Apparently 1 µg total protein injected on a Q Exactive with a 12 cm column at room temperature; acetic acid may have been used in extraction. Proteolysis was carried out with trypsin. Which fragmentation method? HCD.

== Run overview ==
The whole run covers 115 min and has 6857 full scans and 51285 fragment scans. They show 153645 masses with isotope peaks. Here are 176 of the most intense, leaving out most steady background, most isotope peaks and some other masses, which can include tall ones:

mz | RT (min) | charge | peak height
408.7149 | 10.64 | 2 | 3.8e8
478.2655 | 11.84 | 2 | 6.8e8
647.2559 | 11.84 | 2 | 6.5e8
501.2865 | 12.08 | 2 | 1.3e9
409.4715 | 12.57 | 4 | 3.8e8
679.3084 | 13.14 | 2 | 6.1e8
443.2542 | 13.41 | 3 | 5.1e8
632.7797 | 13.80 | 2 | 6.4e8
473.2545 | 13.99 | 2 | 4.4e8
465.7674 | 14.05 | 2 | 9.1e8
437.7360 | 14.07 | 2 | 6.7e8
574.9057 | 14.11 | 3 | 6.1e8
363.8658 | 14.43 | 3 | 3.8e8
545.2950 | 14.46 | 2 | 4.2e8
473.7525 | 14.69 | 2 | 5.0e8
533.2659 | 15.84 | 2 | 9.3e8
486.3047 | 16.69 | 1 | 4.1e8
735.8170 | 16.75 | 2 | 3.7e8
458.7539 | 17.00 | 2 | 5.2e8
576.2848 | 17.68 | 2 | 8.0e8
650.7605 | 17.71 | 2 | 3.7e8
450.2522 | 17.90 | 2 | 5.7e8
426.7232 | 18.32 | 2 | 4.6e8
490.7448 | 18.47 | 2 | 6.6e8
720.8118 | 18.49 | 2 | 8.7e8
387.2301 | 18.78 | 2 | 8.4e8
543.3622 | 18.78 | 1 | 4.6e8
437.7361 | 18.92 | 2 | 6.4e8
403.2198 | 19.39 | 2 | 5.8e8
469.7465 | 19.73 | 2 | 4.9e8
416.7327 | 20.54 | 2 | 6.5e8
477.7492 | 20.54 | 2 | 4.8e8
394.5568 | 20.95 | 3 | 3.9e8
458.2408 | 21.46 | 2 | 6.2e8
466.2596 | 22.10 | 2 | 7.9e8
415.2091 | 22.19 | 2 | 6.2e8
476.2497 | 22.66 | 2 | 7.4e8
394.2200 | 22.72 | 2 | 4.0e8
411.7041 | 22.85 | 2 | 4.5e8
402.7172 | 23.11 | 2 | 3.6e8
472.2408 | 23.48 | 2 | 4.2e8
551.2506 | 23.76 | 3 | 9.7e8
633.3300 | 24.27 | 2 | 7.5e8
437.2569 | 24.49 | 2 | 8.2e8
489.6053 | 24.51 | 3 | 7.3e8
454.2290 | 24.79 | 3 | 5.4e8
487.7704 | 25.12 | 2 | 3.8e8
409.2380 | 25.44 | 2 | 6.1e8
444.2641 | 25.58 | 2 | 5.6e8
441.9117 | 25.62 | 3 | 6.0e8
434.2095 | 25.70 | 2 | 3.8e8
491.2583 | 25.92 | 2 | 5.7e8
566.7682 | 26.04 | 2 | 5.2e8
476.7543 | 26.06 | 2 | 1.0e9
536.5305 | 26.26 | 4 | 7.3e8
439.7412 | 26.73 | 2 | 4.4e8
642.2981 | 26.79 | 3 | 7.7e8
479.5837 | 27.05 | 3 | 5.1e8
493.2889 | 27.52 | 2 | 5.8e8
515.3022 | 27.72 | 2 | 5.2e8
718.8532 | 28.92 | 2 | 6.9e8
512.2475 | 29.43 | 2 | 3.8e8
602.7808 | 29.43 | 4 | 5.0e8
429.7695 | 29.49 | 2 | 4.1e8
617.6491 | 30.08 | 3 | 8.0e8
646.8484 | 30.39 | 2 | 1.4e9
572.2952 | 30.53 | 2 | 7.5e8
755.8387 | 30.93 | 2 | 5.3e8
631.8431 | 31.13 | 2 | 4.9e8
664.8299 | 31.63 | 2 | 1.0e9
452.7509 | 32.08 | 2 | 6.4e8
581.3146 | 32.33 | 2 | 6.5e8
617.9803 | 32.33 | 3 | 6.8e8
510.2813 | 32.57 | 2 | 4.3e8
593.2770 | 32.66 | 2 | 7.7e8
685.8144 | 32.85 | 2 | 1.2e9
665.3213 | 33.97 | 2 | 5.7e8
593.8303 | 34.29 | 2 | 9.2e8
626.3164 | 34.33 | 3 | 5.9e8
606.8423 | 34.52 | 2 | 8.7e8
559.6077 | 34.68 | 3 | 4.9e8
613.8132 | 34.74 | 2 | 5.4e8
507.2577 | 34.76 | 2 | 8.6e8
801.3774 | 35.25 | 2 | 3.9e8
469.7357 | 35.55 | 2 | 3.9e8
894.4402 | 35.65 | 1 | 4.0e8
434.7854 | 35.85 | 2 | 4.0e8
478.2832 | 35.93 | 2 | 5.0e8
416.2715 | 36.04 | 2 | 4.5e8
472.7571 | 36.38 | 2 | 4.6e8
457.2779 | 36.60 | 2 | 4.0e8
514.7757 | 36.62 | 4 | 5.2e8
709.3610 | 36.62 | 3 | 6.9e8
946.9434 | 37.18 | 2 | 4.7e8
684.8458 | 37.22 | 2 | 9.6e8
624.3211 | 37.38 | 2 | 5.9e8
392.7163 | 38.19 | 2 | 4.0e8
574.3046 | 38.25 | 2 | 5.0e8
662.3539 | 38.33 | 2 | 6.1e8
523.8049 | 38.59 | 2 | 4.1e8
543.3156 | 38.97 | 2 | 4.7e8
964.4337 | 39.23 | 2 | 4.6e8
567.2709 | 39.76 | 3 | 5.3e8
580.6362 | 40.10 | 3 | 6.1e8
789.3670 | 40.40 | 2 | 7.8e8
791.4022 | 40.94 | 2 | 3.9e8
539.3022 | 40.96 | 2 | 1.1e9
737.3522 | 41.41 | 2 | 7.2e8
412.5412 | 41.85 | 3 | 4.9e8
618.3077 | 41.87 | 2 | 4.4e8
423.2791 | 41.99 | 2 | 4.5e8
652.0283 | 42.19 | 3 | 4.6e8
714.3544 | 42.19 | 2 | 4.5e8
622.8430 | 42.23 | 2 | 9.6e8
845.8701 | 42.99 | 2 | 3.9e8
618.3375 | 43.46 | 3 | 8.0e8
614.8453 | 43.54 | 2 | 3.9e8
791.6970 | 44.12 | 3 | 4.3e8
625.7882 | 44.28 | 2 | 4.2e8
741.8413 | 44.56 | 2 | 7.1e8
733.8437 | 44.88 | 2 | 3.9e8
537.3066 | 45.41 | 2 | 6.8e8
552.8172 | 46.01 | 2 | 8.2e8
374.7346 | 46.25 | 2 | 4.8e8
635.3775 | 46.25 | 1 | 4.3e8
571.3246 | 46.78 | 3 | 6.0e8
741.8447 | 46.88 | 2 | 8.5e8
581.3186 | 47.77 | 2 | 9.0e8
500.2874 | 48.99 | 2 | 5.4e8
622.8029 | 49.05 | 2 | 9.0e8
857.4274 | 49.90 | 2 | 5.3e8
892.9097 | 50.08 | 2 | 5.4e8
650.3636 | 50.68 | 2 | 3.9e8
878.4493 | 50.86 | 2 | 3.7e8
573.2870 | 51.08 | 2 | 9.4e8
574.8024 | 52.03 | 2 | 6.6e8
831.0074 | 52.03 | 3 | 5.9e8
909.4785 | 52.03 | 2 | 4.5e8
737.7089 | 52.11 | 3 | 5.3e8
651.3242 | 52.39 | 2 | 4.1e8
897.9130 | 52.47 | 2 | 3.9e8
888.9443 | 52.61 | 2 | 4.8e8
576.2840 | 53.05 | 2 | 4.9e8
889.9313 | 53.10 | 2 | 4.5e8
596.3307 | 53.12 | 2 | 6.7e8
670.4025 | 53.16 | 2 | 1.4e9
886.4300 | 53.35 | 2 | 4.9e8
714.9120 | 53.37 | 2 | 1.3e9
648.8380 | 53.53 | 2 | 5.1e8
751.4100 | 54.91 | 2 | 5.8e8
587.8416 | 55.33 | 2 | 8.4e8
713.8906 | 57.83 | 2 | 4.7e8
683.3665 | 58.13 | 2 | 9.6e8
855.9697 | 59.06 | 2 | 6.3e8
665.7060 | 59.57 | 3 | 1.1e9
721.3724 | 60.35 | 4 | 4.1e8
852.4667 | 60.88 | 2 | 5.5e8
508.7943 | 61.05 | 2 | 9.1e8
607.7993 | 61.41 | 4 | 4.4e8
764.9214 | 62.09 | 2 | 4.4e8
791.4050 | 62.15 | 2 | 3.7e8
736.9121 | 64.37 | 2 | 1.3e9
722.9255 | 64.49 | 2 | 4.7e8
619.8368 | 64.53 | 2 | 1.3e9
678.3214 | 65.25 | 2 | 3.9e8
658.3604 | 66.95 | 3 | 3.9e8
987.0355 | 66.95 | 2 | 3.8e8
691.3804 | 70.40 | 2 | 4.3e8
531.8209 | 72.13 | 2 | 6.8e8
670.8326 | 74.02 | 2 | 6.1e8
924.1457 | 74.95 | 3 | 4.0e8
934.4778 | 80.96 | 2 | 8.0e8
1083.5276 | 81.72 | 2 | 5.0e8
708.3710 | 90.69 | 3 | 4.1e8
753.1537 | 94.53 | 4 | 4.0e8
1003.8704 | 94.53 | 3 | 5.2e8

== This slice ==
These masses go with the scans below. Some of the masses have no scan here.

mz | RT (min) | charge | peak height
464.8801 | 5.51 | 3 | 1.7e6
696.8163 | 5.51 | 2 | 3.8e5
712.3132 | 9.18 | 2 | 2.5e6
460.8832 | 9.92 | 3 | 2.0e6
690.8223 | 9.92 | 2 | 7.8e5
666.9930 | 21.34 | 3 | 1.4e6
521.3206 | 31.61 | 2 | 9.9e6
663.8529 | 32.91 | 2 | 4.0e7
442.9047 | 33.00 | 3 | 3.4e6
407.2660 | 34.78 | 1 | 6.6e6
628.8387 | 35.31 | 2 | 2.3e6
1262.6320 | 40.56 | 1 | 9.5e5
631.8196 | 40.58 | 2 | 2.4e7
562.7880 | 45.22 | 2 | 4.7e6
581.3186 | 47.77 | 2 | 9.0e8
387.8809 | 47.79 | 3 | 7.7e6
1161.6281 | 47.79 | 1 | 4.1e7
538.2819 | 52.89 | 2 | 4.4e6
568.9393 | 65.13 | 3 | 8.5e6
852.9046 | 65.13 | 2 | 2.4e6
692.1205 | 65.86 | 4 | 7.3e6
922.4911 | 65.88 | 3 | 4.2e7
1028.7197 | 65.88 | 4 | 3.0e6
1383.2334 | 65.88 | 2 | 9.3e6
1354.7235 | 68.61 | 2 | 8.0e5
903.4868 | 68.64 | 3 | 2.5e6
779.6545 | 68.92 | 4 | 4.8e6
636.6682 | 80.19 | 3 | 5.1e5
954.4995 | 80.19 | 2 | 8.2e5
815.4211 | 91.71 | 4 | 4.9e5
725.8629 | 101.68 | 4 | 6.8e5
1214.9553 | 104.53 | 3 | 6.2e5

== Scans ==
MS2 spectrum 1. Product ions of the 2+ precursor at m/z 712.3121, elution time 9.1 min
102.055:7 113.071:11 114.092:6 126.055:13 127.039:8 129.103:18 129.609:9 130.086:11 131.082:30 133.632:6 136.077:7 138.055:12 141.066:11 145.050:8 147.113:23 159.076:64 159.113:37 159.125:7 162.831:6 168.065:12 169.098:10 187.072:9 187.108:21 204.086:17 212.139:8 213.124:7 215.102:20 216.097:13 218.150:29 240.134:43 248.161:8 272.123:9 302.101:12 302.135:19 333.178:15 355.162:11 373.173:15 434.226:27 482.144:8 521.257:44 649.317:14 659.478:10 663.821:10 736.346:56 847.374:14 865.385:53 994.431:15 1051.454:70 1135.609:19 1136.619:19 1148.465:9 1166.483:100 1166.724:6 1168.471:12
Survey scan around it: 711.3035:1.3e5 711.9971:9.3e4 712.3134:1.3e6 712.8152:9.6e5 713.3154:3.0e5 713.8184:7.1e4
Assignment: ASVDGEESQSTDAK
Conf.: 0.99
What each peak is: 1166.483: y11+, 1051.454: y10+, 159.076: b2+, 736.346: y7+, 865.385: y8+, 521.257: y5+, 240.134: b3-H2O+, 159.113: SV-CO internal, 131.082: a2+, 218.150: y2+, 434.226: y4+, 147.113: y1+, 187.108: SV internal, 215.102: VD internal, 302.135: SVD internal, 129.103: y1-H2O+, 333.178: y3+, 373.173: b4+, 994.431: y9+, 649.317: y6+, 847.374: y8-H2O+, 216.097: SQ internal, 302.101: DGE internal, 130.086: y1-NH3+, 355.162: b4-H2O+, 141.066: b2-H2O+, 169.098: SV-H2O internal, 272.123: VDG internal, 187.072: GE internal, 1148.465: y11-H2O+, 102.055: Imm-E

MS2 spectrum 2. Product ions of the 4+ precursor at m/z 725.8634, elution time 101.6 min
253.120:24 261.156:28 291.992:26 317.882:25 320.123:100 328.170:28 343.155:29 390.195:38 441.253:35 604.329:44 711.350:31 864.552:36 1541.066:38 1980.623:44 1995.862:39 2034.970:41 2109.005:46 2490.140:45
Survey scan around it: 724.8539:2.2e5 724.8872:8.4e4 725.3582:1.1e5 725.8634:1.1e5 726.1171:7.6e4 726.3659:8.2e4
Assignment: unknown

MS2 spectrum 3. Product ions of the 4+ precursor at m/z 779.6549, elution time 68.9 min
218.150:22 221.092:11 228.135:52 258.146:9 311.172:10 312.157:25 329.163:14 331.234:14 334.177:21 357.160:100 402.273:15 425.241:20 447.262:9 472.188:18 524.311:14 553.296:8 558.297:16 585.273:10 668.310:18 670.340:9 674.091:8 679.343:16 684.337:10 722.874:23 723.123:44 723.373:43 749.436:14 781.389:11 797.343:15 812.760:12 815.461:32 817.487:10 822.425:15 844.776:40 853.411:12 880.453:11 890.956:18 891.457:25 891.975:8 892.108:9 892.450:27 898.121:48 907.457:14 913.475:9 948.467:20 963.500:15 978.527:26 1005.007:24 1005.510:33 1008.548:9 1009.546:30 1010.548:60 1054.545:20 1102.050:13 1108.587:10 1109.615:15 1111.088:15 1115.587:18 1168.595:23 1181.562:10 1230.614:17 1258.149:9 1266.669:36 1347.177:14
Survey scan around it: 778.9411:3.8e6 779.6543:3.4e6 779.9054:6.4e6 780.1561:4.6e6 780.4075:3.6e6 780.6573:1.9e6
Assignment: INPVC[+57.0215]PVDLVIDHSVQVDHYGNLEALAK
Conf.: 0.99
What each peak is: 357.160: PVC[+57.0215] internal, 228.135: b2+, 898.121: y24+++, 723.123: y26++++ iso1, 723.373: y26++++ iso2, 844.776: y23+++, 1266.669: y23++, 1005.510: y18++ iso1, 815.461: y8+, 978.527: y9+, 312.157: PVD internal, 891.457: y16++ iso1, 1005.007: y18++, 1168.595: y21++, 722.874: y26++++, 218.150: y2+, 1054.545: y19++, 948.467: y17++, 425.241: PVDL internal, 472.188: C[+57.0215]PVD internal, 668.310: PVC[+57.0215]PVD internal, 890.956: y16++, 1115.587: y10+, 1230.614: y11+, 558.297: y10++, 1111.088: y20++, 402.273: y4+, 822.425: y15++, 963.500: y26+++, 524.311: PVDLV internal, 331.234: y3+, 311.172: NPV internal, 670.340: y18+++, 1258.149: y23-NH3++

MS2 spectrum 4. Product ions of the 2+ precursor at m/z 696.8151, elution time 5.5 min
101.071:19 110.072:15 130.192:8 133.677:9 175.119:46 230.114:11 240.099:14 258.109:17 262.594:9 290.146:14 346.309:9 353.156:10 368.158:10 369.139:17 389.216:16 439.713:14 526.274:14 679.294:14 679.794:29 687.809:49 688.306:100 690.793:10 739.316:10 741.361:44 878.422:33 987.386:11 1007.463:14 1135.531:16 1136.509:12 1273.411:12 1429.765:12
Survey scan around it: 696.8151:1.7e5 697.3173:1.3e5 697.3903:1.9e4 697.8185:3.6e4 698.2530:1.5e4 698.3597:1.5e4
Assignment: QEQEHSQHVDR
Conf.: 0.99
What each peak is: 688.306: precursor-NH3++, 687.809: precursor-H2O++, 175.119: y1+, 741.361: y6+, 878.422: y7+, 101.071: a1+, 369.139: b3-NH3+, 258.109: b2+, 389.216: y3+, 1135.531: y9+, 110.072: Imm-H, 526.274: y4+, 1007.463: y8+, 290.146: y2+, 240.099: b2-H2O+, 439.713: y7++, 987.386: b8-NH3+, 230.114: a2+, 368.158: b3-H2O+, 353.156: HSQ internal

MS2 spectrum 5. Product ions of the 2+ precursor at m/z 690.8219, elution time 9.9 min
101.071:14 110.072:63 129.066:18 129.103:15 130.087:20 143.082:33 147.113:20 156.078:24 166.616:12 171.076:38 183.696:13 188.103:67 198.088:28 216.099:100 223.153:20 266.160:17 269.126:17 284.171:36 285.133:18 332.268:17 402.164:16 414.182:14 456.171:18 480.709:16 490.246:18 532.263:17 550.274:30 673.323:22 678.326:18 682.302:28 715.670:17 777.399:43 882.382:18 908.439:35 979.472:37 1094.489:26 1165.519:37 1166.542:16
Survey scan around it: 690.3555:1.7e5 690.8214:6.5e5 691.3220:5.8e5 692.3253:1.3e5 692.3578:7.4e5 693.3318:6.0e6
Assignment: NTADAMVQHEHK
Conf.: 0.99
What each peak is: 216.099: b2+, 188.103: a2+, 110.072: Imm-H, 777.399: y6+, 979.472: y8+, 1165.519: y10+, 284.171: y2+, 908.439: y7+, 550.274: y4+, 682.302: precursor-NH3++, 198.088: b2-H2O+, 1094.489: y9+, 147.113: y1+, 130.087: y1-NH3+, 456.171: b5-NH3+, 678.326: y5+, 490.246: y8++, 266.160: y2-H2O+, 532.263: y4-H2O+, 269.126: b3-H2O+, 402.164: b4+, 129.103: y1-H2O+, 101.071: Imm-Q

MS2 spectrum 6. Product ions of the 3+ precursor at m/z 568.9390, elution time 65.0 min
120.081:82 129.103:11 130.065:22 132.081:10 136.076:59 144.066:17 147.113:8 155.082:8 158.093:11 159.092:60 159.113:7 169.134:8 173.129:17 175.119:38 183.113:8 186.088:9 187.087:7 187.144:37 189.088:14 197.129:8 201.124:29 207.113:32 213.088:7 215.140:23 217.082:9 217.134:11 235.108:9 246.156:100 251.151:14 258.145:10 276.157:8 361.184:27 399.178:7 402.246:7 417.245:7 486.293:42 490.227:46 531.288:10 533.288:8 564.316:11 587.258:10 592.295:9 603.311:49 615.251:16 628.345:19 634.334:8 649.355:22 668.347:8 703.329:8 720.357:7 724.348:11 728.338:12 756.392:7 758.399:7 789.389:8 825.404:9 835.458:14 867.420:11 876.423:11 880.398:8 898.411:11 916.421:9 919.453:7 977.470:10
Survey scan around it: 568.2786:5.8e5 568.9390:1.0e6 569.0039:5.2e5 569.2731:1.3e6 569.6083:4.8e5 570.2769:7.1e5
Assignment: DTFNHLTSWLEDAR
Conf.: 0.99
What each peak is: 246.156: y2+, 120.081: Imm-F, 159.092: Imm-W, 603.311: y5+, 490.227: y4+, 175.119: y1+, 187.144: LT-CO internal, 361.184: y3+, 215.140: LT internal, 615.251: b5+, 189.088: a2+, 251.151: HL internal, 728.338: b6+, 158.093: y1-NH3+, 898.411: b8-H2O+, 876.423: y7+, 977.470: y8+, 587.258: a5+, 916.421: b8+, 217.082: b2+, 789.389: y6+, 197.129: LT-H2O internal, 399.178: FNH internal

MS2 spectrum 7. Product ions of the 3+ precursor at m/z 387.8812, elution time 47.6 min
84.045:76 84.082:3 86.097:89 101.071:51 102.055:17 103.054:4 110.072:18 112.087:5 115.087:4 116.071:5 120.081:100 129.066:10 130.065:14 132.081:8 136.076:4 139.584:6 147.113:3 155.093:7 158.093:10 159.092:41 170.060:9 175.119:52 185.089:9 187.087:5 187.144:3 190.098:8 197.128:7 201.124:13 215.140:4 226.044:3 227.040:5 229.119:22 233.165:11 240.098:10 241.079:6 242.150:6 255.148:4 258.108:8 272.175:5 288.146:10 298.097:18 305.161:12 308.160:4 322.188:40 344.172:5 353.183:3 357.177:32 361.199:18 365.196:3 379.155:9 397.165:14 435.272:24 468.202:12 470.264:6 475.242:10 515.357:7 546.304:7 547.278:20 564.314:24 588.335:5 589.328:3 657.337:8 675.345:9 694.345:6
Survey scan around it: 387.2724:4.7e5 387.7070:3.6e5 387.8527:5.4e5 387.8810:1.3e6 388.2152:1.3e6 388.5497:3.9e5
Assignment: VEQLQEIFR
Conf.: 0.99
What each peak is: 120.081: Imm-F, 86.097: Imm-L/I, 84.045: Imm-E-H2O, 175.119: y1+, 101.071: Imm-Q, 322.188: y2+, 357.177: b3+, 564.314: y4+, 435.272: y3+, 229.119: b2+, 102.055: Imm-E, 201.124: a2+, 305.161: y2-NH3+, 240.098: EQ-H2O internal, 158.093: y1-NH3+, 675.345: y5-NH3+, 258.108: EQ internal, 546.304: y4-H2O+, 242.150: QL internal, 470.264: b4+, 112.087: Imm-R-NH3

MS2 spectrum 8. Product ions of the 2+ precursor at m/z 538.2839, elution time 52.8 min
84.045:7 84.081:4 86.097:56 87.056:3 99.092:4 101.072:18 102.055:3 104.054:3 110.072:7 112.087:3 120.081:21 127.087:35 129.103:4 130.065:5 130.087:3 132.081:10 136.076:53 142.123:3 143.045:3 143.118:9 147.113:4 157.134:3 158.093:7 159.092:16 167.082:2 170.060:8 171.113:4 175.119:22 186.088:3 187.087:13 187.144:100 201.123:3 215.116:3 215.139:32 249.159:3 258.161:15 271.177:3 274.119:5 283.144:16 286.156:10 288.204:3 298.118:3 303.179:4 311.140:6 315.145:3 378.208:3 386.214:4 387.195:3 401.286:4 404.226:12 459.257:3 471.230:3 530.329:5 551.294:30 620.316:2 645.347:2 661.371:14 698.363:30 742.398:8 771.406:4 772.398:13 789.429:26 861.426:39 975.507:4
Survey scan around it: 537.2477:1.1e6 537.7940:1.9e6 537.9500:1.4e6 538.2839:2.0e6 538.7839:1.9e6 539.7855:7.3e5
Assignment: TLYFFTAGR
Conf.: 0.99
What each peak is: 187.144: a2+, 86.097: Imm-L/I, 136.076: Imm-Y, 861.426: y7+, 215.139: b2+, 551.294: y5+, 698.363: y6+, 175.119: y1+, 120.081: Imm-F, 283.144: YF-CO internal, 404.226: y4+, 158.093: y1-NH3+, 311.140: YF internal, 303.179: y3+, 386.214: y4-H2O+, 387.195: y4-NH3+, 112.087: Imm-R-NH3, 215.116: y2-NH3+

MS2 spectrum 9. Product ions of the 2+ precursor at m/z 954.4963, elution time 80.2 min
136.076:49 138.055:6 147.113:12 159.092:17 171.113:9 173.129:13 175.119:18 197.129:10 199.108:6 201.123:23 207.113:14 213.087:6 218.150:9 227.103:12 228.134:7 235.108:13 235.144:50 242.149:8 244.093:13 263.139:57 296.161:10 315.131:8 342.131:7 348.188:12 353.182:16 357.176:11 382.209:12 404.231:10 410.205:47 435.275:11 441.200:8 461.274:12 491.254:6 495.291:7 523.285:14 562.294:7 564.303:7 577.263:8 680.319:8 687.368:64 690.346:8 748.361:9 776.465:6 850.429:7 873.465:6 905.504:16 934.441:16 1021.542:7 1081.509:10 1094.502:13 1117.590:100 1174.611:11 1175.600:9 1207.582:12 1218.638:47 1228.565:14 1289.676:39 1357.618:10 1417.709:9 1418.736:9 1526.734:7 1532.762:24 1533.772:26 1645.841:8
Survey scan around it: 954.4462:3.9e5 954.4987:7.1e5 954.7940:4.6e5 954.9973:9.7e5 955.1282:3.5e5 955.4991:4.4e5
Assignment: YVIDQATPDEVLEFLR
Conf.: 0.99
What each peak is: 1117.590: y9+, 263.139: b2+, 235.144: a2+, 136.076: Imm-Y, 1218.638: y10+, 1289.676: y11+, 1533.772: y13+ iso1, 1532.762: y13+, 175.119: y1+, 905.504: y7+, 244.093: DQ internal, 435.275: y3+, 357.176: IDQ internal, 171.113: TP-CO internal, 1645.841: y14+, 441.200: PDEV internal, 315.131: DQA internal, 690.346: b6+, 342.131: PDE internal, 213.087: PD internal, 491.254: b4+, 776.465: y6+, 199.108: TP internal

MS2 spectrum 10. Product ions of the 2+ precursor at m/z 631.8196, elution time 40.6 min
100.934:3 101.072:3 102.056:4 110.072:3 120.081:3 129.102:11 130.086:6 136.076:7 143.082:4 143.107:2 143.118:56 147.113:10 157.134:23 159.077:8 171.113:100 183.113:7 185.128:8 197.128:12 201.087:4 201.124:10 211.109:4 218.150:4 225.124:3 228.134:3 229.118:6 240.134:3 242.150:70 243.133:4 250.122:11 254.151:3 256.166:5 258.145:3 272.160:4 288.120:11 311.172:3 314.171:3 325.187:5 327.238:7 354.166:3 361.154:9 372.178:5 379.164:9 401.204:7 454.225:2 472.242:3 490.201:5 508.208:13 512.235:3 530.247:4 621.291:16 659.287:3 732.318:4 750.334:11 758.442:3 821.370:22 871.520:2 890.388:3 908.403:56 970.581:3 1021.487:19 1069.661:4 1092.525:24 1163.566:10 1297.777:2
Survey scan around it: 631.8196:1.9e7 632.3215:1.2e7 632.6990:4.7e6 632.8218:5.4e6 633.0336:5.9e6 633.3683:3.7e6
Assignment: VAALSAELEECK
Conf.: 0.99
What each peak is: 171.113: b2+, 242.150: b3+, 908.403: y8+, 143.118: a2+, 1092.525: y10+, 157.134: AL-CO internal, 821.370: y7+, 1021.487: y9+, 621.291: y5+, 508.208: y4+, 129.102: y1-H2O+, 250.122: y2+, 750.334: y6+, 288.120: SAE internal, 201.124: LS internal, 1163.566: y11+, 147.113: y1+, 379.164: y3+, 361.154: y3-H2O+, 185.128: AL internal, 159.077: SA internal, 183.113: LS-H2O internal, 401.204: LSAE internal, 130.086: y1-NH3+, 372.178: ELE internal, 490.201: y4-H2O+, 256.166: AAL internal, 243.133: EL internal, 143.082: AA internal, 732.318: y6-H2O+, 272.160: ALS internal, 102.056: Imm-E, 201.087: AE internal, 254.151: ALS-H2O internal, 314.171: AEL internal, 354.166: ELE-H2O internal, 890.388: y8-H2O+, 225.124: EL-H2O internal

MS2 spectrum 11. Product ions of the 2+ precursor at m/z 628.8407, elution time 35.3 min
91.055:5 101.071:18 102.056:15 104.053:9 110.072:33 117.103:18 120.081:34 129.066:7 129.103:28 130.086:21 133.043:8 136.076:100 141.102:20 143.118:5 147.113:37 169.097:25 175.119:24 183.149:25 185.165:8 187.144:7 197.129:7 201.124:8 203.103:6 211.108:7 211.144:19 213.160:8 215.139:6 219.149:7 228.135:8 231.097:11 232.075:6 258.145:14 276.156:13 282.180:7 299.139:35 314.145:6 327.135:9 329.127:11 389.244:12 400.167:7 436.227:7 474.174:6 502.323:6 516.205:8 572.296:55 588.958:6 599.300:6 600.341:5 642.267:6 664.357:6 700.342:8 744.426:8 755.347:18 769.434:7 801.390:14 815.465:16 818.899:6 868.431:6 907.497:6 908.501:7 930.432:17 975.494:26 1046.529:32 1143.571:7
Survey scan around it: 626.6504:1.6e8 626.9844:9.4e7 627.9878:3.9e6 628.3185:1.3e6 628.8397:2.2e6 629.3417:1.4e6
Assignment: LPAC[+57.0215]ANQILEK
Conf.: 0.99
What each peak is: 572.296: y10++, 147.113: y1+, 1046.529: y9+, 129.103: y1-H2O+, 975.494: y8+, 183.149: a2+, 130.086: y1-NH3+, 211.144: b2+, 101.071: Imm-Q, 755.347: b7+, 815.465: y7+, 102.056: Imm-E, 258.145: y2-H2O+, 276.156: y2+, 389.244: y3+, 329.127: PAC[+57.0215] internal, 133.043: Imm-C(cam), 744.426: y6+, 400.167: PAC[+57.0215]A internal, 282.180: b3+, 1143.571: y10+, 642.267: PAC[+57.0215]ANQ internal, 868.431: b8+, 474.174: C[+57.0215]ANQ internal, 502.323: y4+, 314.145: ANQ internal

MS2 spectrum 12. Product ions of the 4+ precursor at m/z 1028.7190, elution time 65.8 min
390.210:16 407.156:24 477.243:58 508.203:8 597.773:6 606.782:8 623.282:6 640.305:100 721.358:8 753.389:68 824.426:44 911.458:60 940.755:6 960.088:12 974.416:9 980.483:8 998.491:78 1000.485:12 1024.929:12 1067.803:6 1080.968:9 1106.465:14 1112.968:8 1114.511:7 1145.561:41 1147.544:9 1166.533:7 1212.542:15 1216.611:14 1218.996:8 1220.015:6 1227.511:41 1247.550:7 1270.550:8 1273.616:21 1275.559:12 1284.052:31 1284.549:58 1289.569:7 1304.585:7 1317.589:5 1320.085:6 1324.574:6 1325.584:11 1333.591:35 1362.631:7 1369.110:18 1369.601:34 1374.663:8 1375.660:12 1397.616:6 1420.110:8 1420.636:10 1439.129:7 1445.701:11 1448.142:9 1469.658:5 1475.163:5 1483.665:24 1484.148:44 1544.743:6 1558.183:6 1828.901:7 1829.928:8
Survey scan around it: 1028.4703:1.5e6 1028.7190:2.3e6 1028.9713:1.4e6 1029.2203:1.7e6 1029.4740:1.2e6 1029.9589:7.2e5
Assignment: NEYTSGSSYRPTNMYTSHFDDIVATGAFSSALYSTNR via the M+1 peak
Conf.: 0.85
Runners-up: anything else (0.15)
What each peak is: 640.305: y5+, 998.491: y9+, 753.389: y6+, 911.458: y8+, 1284.549: b22++ iso1, 477.243: y4+, 824.426: y7+, 1145.561: y10+, 1227.511: b21++, 1333.591: b23++, 1369.601: b24++ iso1, 1284.052: b22++, 1483.665: b27++, 407.156: b3+, 1273.616: y12+, 1369.110: b24++, 390.210: y3+, 1216.611: y11+, 1375.660: y13+ iso1, 1445.701: y14+, 1325.584: b12-H2O+, 1448.142: b26++, 1218.996: b21-NH3++, 1374.663: y13+, 508.203: b4+, 980.483: y9-H2O+, 1439.129: b26-H2O++, 1324.574: b23-H2O++, 623.282: y5-NH3+

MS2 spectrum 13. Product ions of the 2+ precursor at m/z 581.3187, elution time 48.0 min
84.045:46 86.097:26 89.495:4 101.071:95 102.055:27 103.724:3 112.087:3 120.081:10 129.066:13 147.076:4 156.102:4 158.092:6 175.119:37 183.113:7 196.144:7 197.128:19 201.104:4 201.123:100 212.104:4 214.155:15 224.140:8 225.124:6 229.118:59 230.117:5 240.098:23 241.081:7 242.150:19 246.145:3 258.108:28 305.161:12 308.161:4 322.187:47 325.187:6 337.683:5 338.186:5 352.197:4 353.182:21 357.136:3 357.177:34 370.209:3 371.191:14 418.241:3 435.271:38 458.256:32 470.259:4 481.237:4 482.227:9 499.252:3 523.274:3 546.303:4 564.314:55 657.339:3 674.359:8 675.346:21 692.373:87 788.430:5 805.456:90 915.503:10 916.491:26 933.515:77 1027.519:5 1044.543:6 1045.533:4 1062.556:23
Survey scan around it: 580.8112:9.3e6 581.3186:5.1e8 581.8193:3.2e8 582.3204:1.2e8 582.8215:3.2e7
The same neutral mass as scan 7, in a different charge state and at about the same time. Recurring here: scan 7's b2+, b3+, b4+, y1+, y2+, y3+ and y4+.
Assignment: VEQLQEIFR
Conf.: 0.99
What each peak is: 201.123: a2+, 101.071: Imm-Q, 805.456: y6+, 692.373: y5+, 933.515: y7+, 229.118: b2+, 564.314: y4+, 322.187: y2+, 84.045: Imm-E-H2O, 435.271: y3+, 175.119: y1+, 357.177: b3+, 458.256: y7-H2O++, 258.108: EQ internal, 102.055: Imm-E, 86.097: Imm-L/I, 916.491: y7-NH3+, 240.098: EQ-H2O internal, 1062.556: y8+, 675.346: y5-NH3+, 353.182: EQL-H2O internal, 242.150: QL internal, 214.155: QL-CO internal, 371.191: EQL internal, 305.161: y2-NH3+, 120.081: Imm-F, 915.503: y7-H2O+, 674.359: y5-H2O+, 1044.543: y8-H2O+, 158.092: y1-NH3+, 337.683: y5-H2O++, 788.430: y6-NH3+, 546.303: y4-H2O+, 470.259: b4+, 1045.533: y8-NH3+, 370.209: QLQ internal, 418.241: y3-NH3+, 523.274: y8-NH3++, 112.087: Imm-R-NH3, 499.252: EQLQ internal

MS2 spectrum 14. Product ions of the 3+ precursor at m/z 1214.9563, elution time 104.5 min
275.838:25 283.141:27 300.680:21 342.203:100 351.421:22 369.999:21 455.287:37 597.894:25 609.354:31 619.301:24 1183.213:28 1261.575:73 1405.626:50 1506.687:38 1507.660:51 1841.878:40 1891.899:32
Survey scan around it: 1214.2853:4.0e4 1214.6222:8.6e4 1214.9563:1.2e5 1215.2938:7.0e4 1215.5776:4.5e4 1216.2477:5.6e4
Assignment: DLIIPLADVLTPNAFELGELTGSPIETEEDC[+57.0215]LR via the M+2 peak
Conf.: 0.60
Runners-up: anything else (0.40)
What each peak is: 342.203: b3+, 1261.575: y10+, 1405.626: y12+, 1506.687: y13+, 455.287: b4+, 283.141: PNA internal

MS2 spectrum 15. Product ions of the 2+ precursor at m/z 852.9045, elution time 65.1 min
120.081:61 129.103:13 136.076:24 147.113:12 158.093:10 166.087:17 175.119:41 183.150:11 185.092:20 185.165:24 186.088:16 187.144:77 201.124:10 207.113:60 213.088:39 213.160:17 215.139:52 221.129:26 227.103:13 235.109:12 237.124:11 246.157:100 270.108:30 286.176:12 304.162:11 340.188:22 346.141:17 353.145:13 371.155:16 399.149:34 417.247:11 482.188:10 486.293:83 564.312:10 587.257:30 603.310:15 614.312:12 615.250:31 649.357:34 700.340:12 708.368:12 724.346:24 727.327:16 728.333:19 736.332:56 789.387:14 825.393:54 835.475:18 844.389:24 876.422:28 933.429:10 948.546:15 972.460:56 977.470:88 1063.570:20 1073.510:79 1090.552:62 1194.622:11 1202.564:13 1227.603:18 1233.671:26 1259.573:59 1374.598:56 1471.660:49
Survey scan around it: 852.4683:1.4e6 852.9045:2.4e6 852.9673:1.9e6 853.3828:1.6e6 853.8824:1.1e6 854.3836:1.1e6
Same neutral mass as scan 6, in a different charge state and at about the same time. The peaks in common include that scan's b5+, b6+, y1+, y2+, y5+, y6+, y7+ and y8+.
Assignment: DTFNHLTSWLEDAR
Conf.: 0.99
What each peak is: 246.157: y2+, 977.470: y8+, 1090.552: y9+, 120.081: Imm-F, 175.119: y1+, 615.250: b5+, 587.257: a5+, 876.422: y7+, 844.389: precursor-NH3++, 728.333: b6+, 1227.603: y10+, 346.141: b3-H2O+, 603.310: y5+, 789.387: y6+, 700.340: a6+, 614.312: y10++, 158.093: y1-NH3+
Likely interfering peptide: SFPDGETFTC[+57.0215]FIER, 2+, precursor 853.38. Ions: 235.109: b2+, 304.162: y2+, 417.247: y3+, 564.312: y4+, 724.346: y5+, 825.393: y6+, 972.460: y7+, 1073.510: y8+, 1259.573: y10+, 1374.598: y11+, 1471.660: y12+

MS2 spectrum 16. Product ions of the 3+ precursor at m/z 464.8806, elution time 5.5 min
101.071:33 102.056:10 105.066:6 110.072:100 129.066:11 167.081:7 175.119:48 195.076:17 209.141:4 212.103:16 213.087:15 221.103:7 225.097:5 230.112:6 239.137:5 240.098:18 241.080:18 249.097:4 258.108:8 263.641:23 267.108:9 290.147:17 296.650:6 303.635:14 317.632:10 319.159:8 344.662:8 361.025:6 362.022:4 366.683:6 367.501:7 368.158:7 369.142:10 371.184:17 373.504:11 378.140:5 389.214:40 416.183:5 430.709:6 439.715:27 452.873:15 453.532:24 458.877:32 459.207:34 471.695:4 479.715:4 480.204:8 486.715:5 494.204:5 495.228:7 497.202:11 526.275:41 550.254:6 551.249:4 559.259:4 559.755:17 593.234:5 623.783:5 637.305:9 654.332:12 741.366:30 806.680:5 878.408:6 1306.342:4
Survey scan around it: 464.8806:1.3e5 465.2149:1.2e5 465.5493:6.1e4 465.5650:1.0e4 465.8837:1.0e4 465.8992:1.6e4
Same neutral mass as scan 4, at another charge and at about the same time. The peaks in common include that scan's b2+, y1+, y2+, y3+, y4+, y6+ and y7++.
Assignment: QEQEHSQHVDR
Conf.: 0.99
What each peak is: 110.072: Imm-H, 175.119: y1+, 526.275: y4+, 389.214: y3+, 459.207: precursor-NH3+++, 101.071: a1+, 458.877: precursor-H2O+++, 741.366: y6+, 439.715: y7++, 263.641: y4++, 241.080: b2-NH3+, 240.098: b2-H2O+, 290.147: y2+, 371.184: y6++, 559.755: y9-NH3++, 654.332: y5+, 497.202: b4-H2O+, 102.056: Imm-E, 369.142: b3-NH3+, 317.632: b5-H2O++, 267.108: EH internal, 637.305: y5-NH3+, 319.159: y5-NH3++, 258.108: b2+, 368.158: b3-H2O+, 495.228: y8-H2O++, 430.709: y7-H2O++, 230.112: a2+, 623.783: y10-H2O++, 494.204: b8-NH3++, 225.097: HS internal, 249.097: EH-H2O internal, 559.259: y9-H2O++

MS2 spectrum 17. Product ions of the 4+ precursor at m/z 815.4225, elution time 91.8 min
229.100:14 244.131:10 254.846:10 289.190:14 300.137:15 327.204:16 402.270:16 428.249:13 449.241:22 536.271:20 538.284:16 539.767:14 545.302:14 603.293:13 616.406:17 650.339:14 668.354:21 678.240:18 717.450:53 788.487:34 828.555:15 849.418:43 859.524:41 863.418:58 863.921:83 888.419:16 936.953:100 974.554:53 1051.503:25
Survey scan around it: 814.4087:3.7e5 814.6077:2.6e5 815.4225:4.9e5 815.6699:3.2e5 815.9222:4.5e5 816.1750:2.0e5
Assignment: VNLIGEHIDYHDYGVFPMAIDAATTILAAK
Conf.: 0.90
What each peak is: 936.953: b16++, 863.921: b15++ iso1, 863.418: b15++, 974.554: y10+, 717.450: y7+, 859.524: y9+, 788.487: y8+, 616.406: y6+, 402.270: y4+, 327.204: b3+, 300.137: PMA internal, 289.190: y3+, 229.100: PM internal, 244.131: AAT internal

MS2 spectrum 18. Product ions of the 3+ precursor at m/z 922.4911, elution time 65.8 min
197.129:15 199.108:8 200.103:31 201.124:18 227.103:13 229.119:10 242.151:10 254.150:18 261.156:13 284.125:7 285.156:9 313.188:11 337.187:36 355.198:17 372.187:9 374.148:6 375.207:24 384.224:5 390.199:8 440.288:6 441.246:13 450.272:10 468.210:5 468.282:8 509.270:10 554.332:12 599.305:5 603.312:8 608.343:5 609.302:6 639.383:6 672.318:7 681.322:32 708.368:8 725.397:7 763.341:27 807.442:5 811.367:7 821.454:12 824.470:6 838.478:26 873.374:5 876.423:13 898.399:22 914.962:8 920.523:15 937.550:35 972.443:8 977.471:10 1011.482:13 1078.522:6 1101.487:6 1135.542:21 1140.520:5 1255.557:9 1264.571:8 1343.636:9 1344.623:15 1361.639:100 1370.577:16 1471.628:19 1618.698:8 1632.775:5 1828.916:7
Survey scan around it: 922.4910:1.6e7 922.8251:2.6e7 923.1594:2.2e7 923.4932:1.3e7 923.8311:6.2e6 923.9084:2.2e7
Assignment: AQIQIGNIVPVGTLPEGTTIC[+57.0215]NVENK
Conf.: 0.99
What each peak is: 1361.639: y12+, 937.550: b9+, 681.322: y12++, 200.103: b2+, 763.341: y6+, 838.478: b8+, 1135.542: y10+, 201.124: VE-CO internal, 254.150: PVG internal, 355.198: PVGT internal, 197.129: VP internal, 920.523: b9-NH3+, 1344.623: y12-NH3+, 441.246: b4+, 261.156: y2+, 227.103: PE internal, 876.423: y7+, 554.332: b5+, 821.454: b8-NH3+, 313.188: b3+, 229.119: VE internal, 242.151: QI internal, 977.471: y8+, 285.156: IGN internal, 372.187: y3-H2O+, 1343.636: y12-H2O+, 708.368: b7-NH3+, 468.282: PVGTL internal, 390.199: y3+, 603.312: y5+, 199.108: PE-CO internal, 914.962: y17++, 725.397: b7+, 284.125: PEG internal, 1828.916: y17+, 672.318: y12-H2O++, 1078.522: y9+, 374.148: C[+57.0215]NV internal, 384.224: GNIV internal, 599.305: PEGTTI internal

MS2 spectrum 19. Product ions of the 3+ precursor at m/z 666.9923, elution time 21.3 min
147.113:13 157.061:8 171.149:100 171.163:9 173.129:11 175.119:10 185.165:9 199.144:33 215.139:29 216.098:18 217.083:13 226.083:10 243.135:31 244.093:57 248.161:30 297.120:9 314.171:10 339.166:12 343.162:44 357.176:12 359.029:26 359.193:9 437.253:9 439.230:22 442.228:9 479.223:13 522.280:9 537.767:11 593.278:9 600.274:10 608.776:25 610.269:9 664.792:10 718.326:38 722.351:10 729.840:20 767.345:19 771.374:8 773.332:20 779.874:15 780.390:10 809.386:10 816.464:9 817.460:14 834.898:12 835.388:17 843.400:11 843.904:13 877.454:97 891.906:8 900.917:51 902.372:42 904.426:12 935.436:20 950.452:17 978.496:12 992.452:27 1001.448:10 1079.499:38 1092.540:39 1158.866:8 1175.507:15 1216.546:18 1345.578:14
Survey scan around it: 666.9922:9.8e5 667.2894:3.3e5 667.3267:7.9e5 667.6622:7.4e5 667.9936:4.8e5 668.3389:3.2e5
Assignment: VVDQVIEHSGPASSSEETK
Conf.: 0.99
What each peak is: 171.149: a2+, 900.917: y17++, 343.162: VDQ internal, 199.144: b2+, 248.161: y2+, 992.452: y10+, 608.776: y12++, 729.840: y14++, 935.436: y9+, 767.345: y7+, 1216.546: y12+, 950.452: y18++, 1345.578: y13+, 147.113: y1+, 843.904: y16++ iso1, 834.898: y16-NH3++, 843.400: y16++, 314.171: b3+, 593.278: y5+, 442.228: b4+, 359.193: y3-H2O+, 891.906: y17-H2O++

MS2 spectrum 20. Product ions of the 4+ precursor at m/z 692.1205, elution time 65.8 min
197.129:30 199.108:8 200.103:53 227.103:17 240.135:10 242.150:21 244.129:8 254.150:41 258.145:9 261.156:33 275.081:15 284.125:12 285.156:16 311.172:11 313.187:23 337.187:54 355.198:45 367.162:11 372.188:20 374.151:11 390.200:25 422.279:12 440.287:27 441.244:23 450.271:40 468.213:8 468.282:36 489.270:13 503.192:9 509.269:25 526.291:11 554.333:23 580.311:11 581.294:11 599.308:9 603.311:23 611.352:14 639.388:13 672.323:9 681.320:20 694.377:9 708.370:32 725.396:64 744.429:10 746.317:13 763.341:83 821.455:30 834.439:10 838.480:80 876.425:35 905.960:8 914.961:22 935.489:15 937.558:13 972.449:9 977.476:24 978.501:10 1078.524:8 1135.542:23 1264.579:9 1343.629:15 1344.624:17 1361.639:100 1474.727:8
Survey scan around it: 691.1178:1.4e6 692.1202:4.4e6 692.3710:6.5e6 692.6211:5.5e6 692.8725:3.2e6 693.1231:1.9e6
Same neutral mass as scan 18, in a different charge state and at about the same time. Shared peaks include scan 18's y6+, y7+, y8+, y9+, y10+, y12+, y12++ and y17++.
Assignment: AQIQIGNIVPVGTLPEGTTIC[+57.0215]NVENK
Conf.: 0.99
What each peak is: 1361.639: y12+, 763.341: y6+, 838.480: b8+, 725.396: b7+, 200.103: b2+, 355.198: PVGT internal, 254.150: PVG internal, 468.282: PVGTL internal, 876.425: y7+, 261.156: y2+, 708.370: b7-NH3+, 197.129: VP internal, 821.455: b8-NH3+, 390.200: y3+, 977.476: y8+, 554.333: b5+, 1135.542: y10+, 441.244: b4+, 603.311: y5+, 313.187: b3+, 914.961: y17++, 242.150: QI internal, 681.320: y12++, 372.188: y3-H2O+, 1344.624: y12-NH3+, 227.103: PE internal, 285.156: IGN internal, 1343.629: y12-H2O+, 275.081: C[+57.0215]N internal, 611.352: b6+, 746.317: y6-NH3+, 489.270: y4+, 284.125: PEG internal, 374.151: C[+57.0215]NV internal, 240.135: VGT-H2O internal, 672.323: y12-H2O++, 1264.579: y11+, 503.192: C[+57.0215]NVE internal, 258.145: VGT internal, 599.308: PEGTTI internal, 244.129: y2-NH3+, 1078.524: y9+, 199.108: PE-CO internal, 905.960: y17-H2O++, 1474.727: y13+

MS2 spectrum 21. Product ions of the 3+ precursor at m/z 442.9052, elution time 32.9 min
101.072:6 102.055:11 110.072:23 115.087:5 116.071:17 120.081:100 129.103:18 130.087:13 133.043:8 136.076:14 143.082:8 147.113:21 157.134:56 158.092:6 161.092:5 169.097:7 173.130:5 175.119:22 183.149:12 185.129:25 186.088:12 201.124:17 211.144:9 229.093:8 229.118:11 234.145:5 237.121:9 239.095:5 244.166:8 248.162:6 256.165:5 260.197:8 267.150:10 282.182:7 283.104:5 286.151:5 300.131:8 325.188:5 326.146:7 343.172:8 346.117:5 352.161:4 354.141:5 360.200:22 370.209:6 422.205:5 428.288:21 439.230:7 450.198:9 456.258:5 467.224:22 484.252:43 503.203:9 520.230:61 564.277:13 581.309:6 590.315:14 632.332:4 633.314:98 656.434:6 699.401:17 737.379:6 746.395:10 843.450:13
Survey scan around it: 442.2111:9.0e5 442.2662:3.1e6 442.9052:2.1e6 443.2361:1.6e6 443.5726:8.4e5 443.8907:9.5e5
Assignment: LAANNPLLC[+57.0215]GQR
Conf.: 0.99
What each peak is: 633.314: y5+, 520.230: y4+, 157.134: a2+, 484.252: b5+, 185.129: b2+, 175.119: y1+, 467.224: b5-NH3+, 360.200: y3+, 564.277: b6-NH3+, 843.450: y7+, 183.149: PL-CO internal, 186.088: AN internal, 746.395: y6+, 503.203: y4-NH3+, 211.144: PL internal, 143.082: AA internal, 300.131: ANN internal, 343.172: y3-NH3+, 229.093: NN internal, 133.043: Imm-C(cam), 326.146: NNP internal, 439.230: NNPL internal, 158.092: y1-NH3+, 581.309: b6+, 370.209: b4+, 101.072: Imm-Q, 115.087: AA-CO internal, 325.188: NPL internal, 456.258: a5+, 286.151: y2-NH3+, 256.165: b3+, 346.117: C[+57.0215]GQ internal

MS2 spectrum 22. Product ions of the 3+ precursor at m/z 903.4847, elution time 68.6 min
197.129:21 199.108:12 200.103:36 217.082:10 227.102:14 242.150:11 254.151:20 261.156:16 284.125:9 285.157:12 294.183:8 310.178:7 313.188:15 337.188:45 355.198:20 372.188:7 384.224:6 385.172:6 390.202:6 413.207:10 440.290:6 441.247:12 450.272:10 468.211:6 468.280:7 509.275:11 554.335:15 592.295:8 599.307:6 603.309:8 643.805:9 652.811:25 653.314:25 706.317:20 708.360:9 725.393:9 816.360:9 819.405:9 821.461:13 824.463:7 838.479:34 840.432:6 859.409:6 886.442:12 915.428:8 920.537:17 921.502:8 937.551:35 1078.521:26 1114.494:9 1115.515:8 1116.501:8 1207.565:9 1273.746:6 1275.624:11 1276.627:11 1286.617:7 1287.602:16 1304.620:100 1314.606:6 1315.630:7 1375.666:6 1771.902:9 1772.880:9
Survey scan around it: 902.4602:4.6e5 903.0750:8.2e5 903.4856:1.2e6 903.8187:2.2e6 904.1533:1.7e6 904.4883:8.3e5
Against scan 18, this peptide measures about 57.02 Da lighter. Shared peaks include that scan's b4+, b5+, b7+, b8+, b9+, y2+, y3+ and y5+. Moved by the same mass, divided by the ion's charge: scan 18's y6+ to 706.317, y7+ to 819.405, y10+ to 1078.521, y12+ to 1304.620, y12++ to 652.811.
Assignment: AQIQIGNIVPVGTLPEGTTICNVENK
Conf.: 0.99
What each peak is: 1304.620: y12+, 200.103: b2+, 937.551: b9+, 838.479: b8+, 1078.521: y10+, 653.314: y12++ iso1, 652.811: y12++, 197.129: VP internal, 254.151: PVG internal, 706.317: y6+, 355.198: PVGT internal, 261.156: y2+, 1287.602: y12-NH3+, 313.188: b3+, 554.335: b5+, 227.102: PE internal, 821.461: b8-NH3+, 441.247: b4+, 199.108: PE-CO internal, 285.157: IGN internal, 886.442: y17++, 242.150: QI internal, 725.393: b7+, 1771.902: y17+, 819.405: y7+, 643.805: y12-H2O++, 284.125: PEG internal, 708.360: b7-NH3+, 1207.565: y11+, 603.309: y5+, 468.280: PVGTL internal, 1286.617: y12-H2O+, 372.188: y3-H2O+, 385.172: PEGT internal, 390.202: y3+, 599.307: PEGTTI internal, 384.224: GNIV internal

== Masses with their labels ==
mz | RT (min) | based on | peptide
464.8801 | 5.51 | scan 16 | QEQEHSQHVDR
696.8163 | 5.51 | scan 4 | QEQEHSQHVDR
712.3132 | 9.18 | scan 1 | ASVDGEESQSTDAK
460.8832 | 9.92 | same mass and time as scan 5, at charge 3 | NTADAMVQHEHK
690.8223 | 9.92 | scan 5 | NTADAMVQHEHK
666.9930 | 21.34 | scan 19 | VVDQVIEHSGPASSSEETK
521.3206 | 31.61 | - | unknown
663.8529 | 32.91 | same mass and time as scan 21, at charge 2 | LAANNPLLC[+57.0215]GQR
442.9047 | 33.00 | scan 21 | LAANNPLLC[+57.0215]GQR
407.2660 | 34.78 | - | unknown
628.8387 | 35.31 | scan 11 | LPAC[+57.0215]ANQILEK
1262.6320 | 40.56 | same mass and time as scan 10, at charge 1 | VAALSAELEECK
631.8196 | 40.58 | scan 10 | VAALSAELEECK
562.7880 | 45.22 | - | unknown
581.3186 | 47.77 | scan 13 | VEQLQEIFR
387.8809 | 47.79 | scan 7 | VEQLQEIFR
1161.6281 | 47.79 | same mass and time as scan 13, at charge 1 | VEQLQEIFR
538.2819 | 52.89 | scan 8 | TLYFFTAGR
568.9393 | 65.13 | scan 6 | DTFNHLTSWLEDAR
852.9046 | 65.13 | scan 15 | DTFNHLTSWLEDAR
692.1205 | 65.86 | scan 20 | AQIQIGNIVPVGTLPEGTTIC[+57.0215]NVENK
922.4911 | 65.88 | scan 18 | AQIQIGNIVPVGTLPEGTTIC[+57.0215]NVENK
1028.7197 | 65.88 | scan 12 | NEYTSGSSYRPTNMYTSHFDDIVATGAFSSALYSTNR via the M+1 peak
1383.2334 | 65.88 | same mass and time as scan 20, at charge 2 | AQIQIGNIVPVGTLPEGTTIC[+57.0215]NVENK
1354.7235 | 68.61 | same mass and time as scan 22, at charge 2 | AQIQIGNIVPVGTLPEGTTICNVENK
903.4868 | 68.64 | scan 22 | AQIQIGNIVPVGTLPEGTTICNVENK
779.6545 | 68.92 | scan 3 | INPVC[+57.0215]PVDLVIDHSVQVDHYGNLEALAK
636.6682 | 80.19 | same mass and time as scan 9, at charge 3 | YVIDQATPDEVLEFLR
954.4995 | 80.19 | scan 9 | YVIDQATPDEVLEFLR
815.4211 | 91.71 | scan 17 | VNLIGEHIDYHDYGVFPMAIDAATTILAAK
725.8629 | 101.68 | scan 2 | unknown
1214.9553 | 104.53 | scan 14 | DLIIPLADVLTPNAFELGELTGSPIETEEDC[+57.0215]LR via the M+2 peak (uncertain)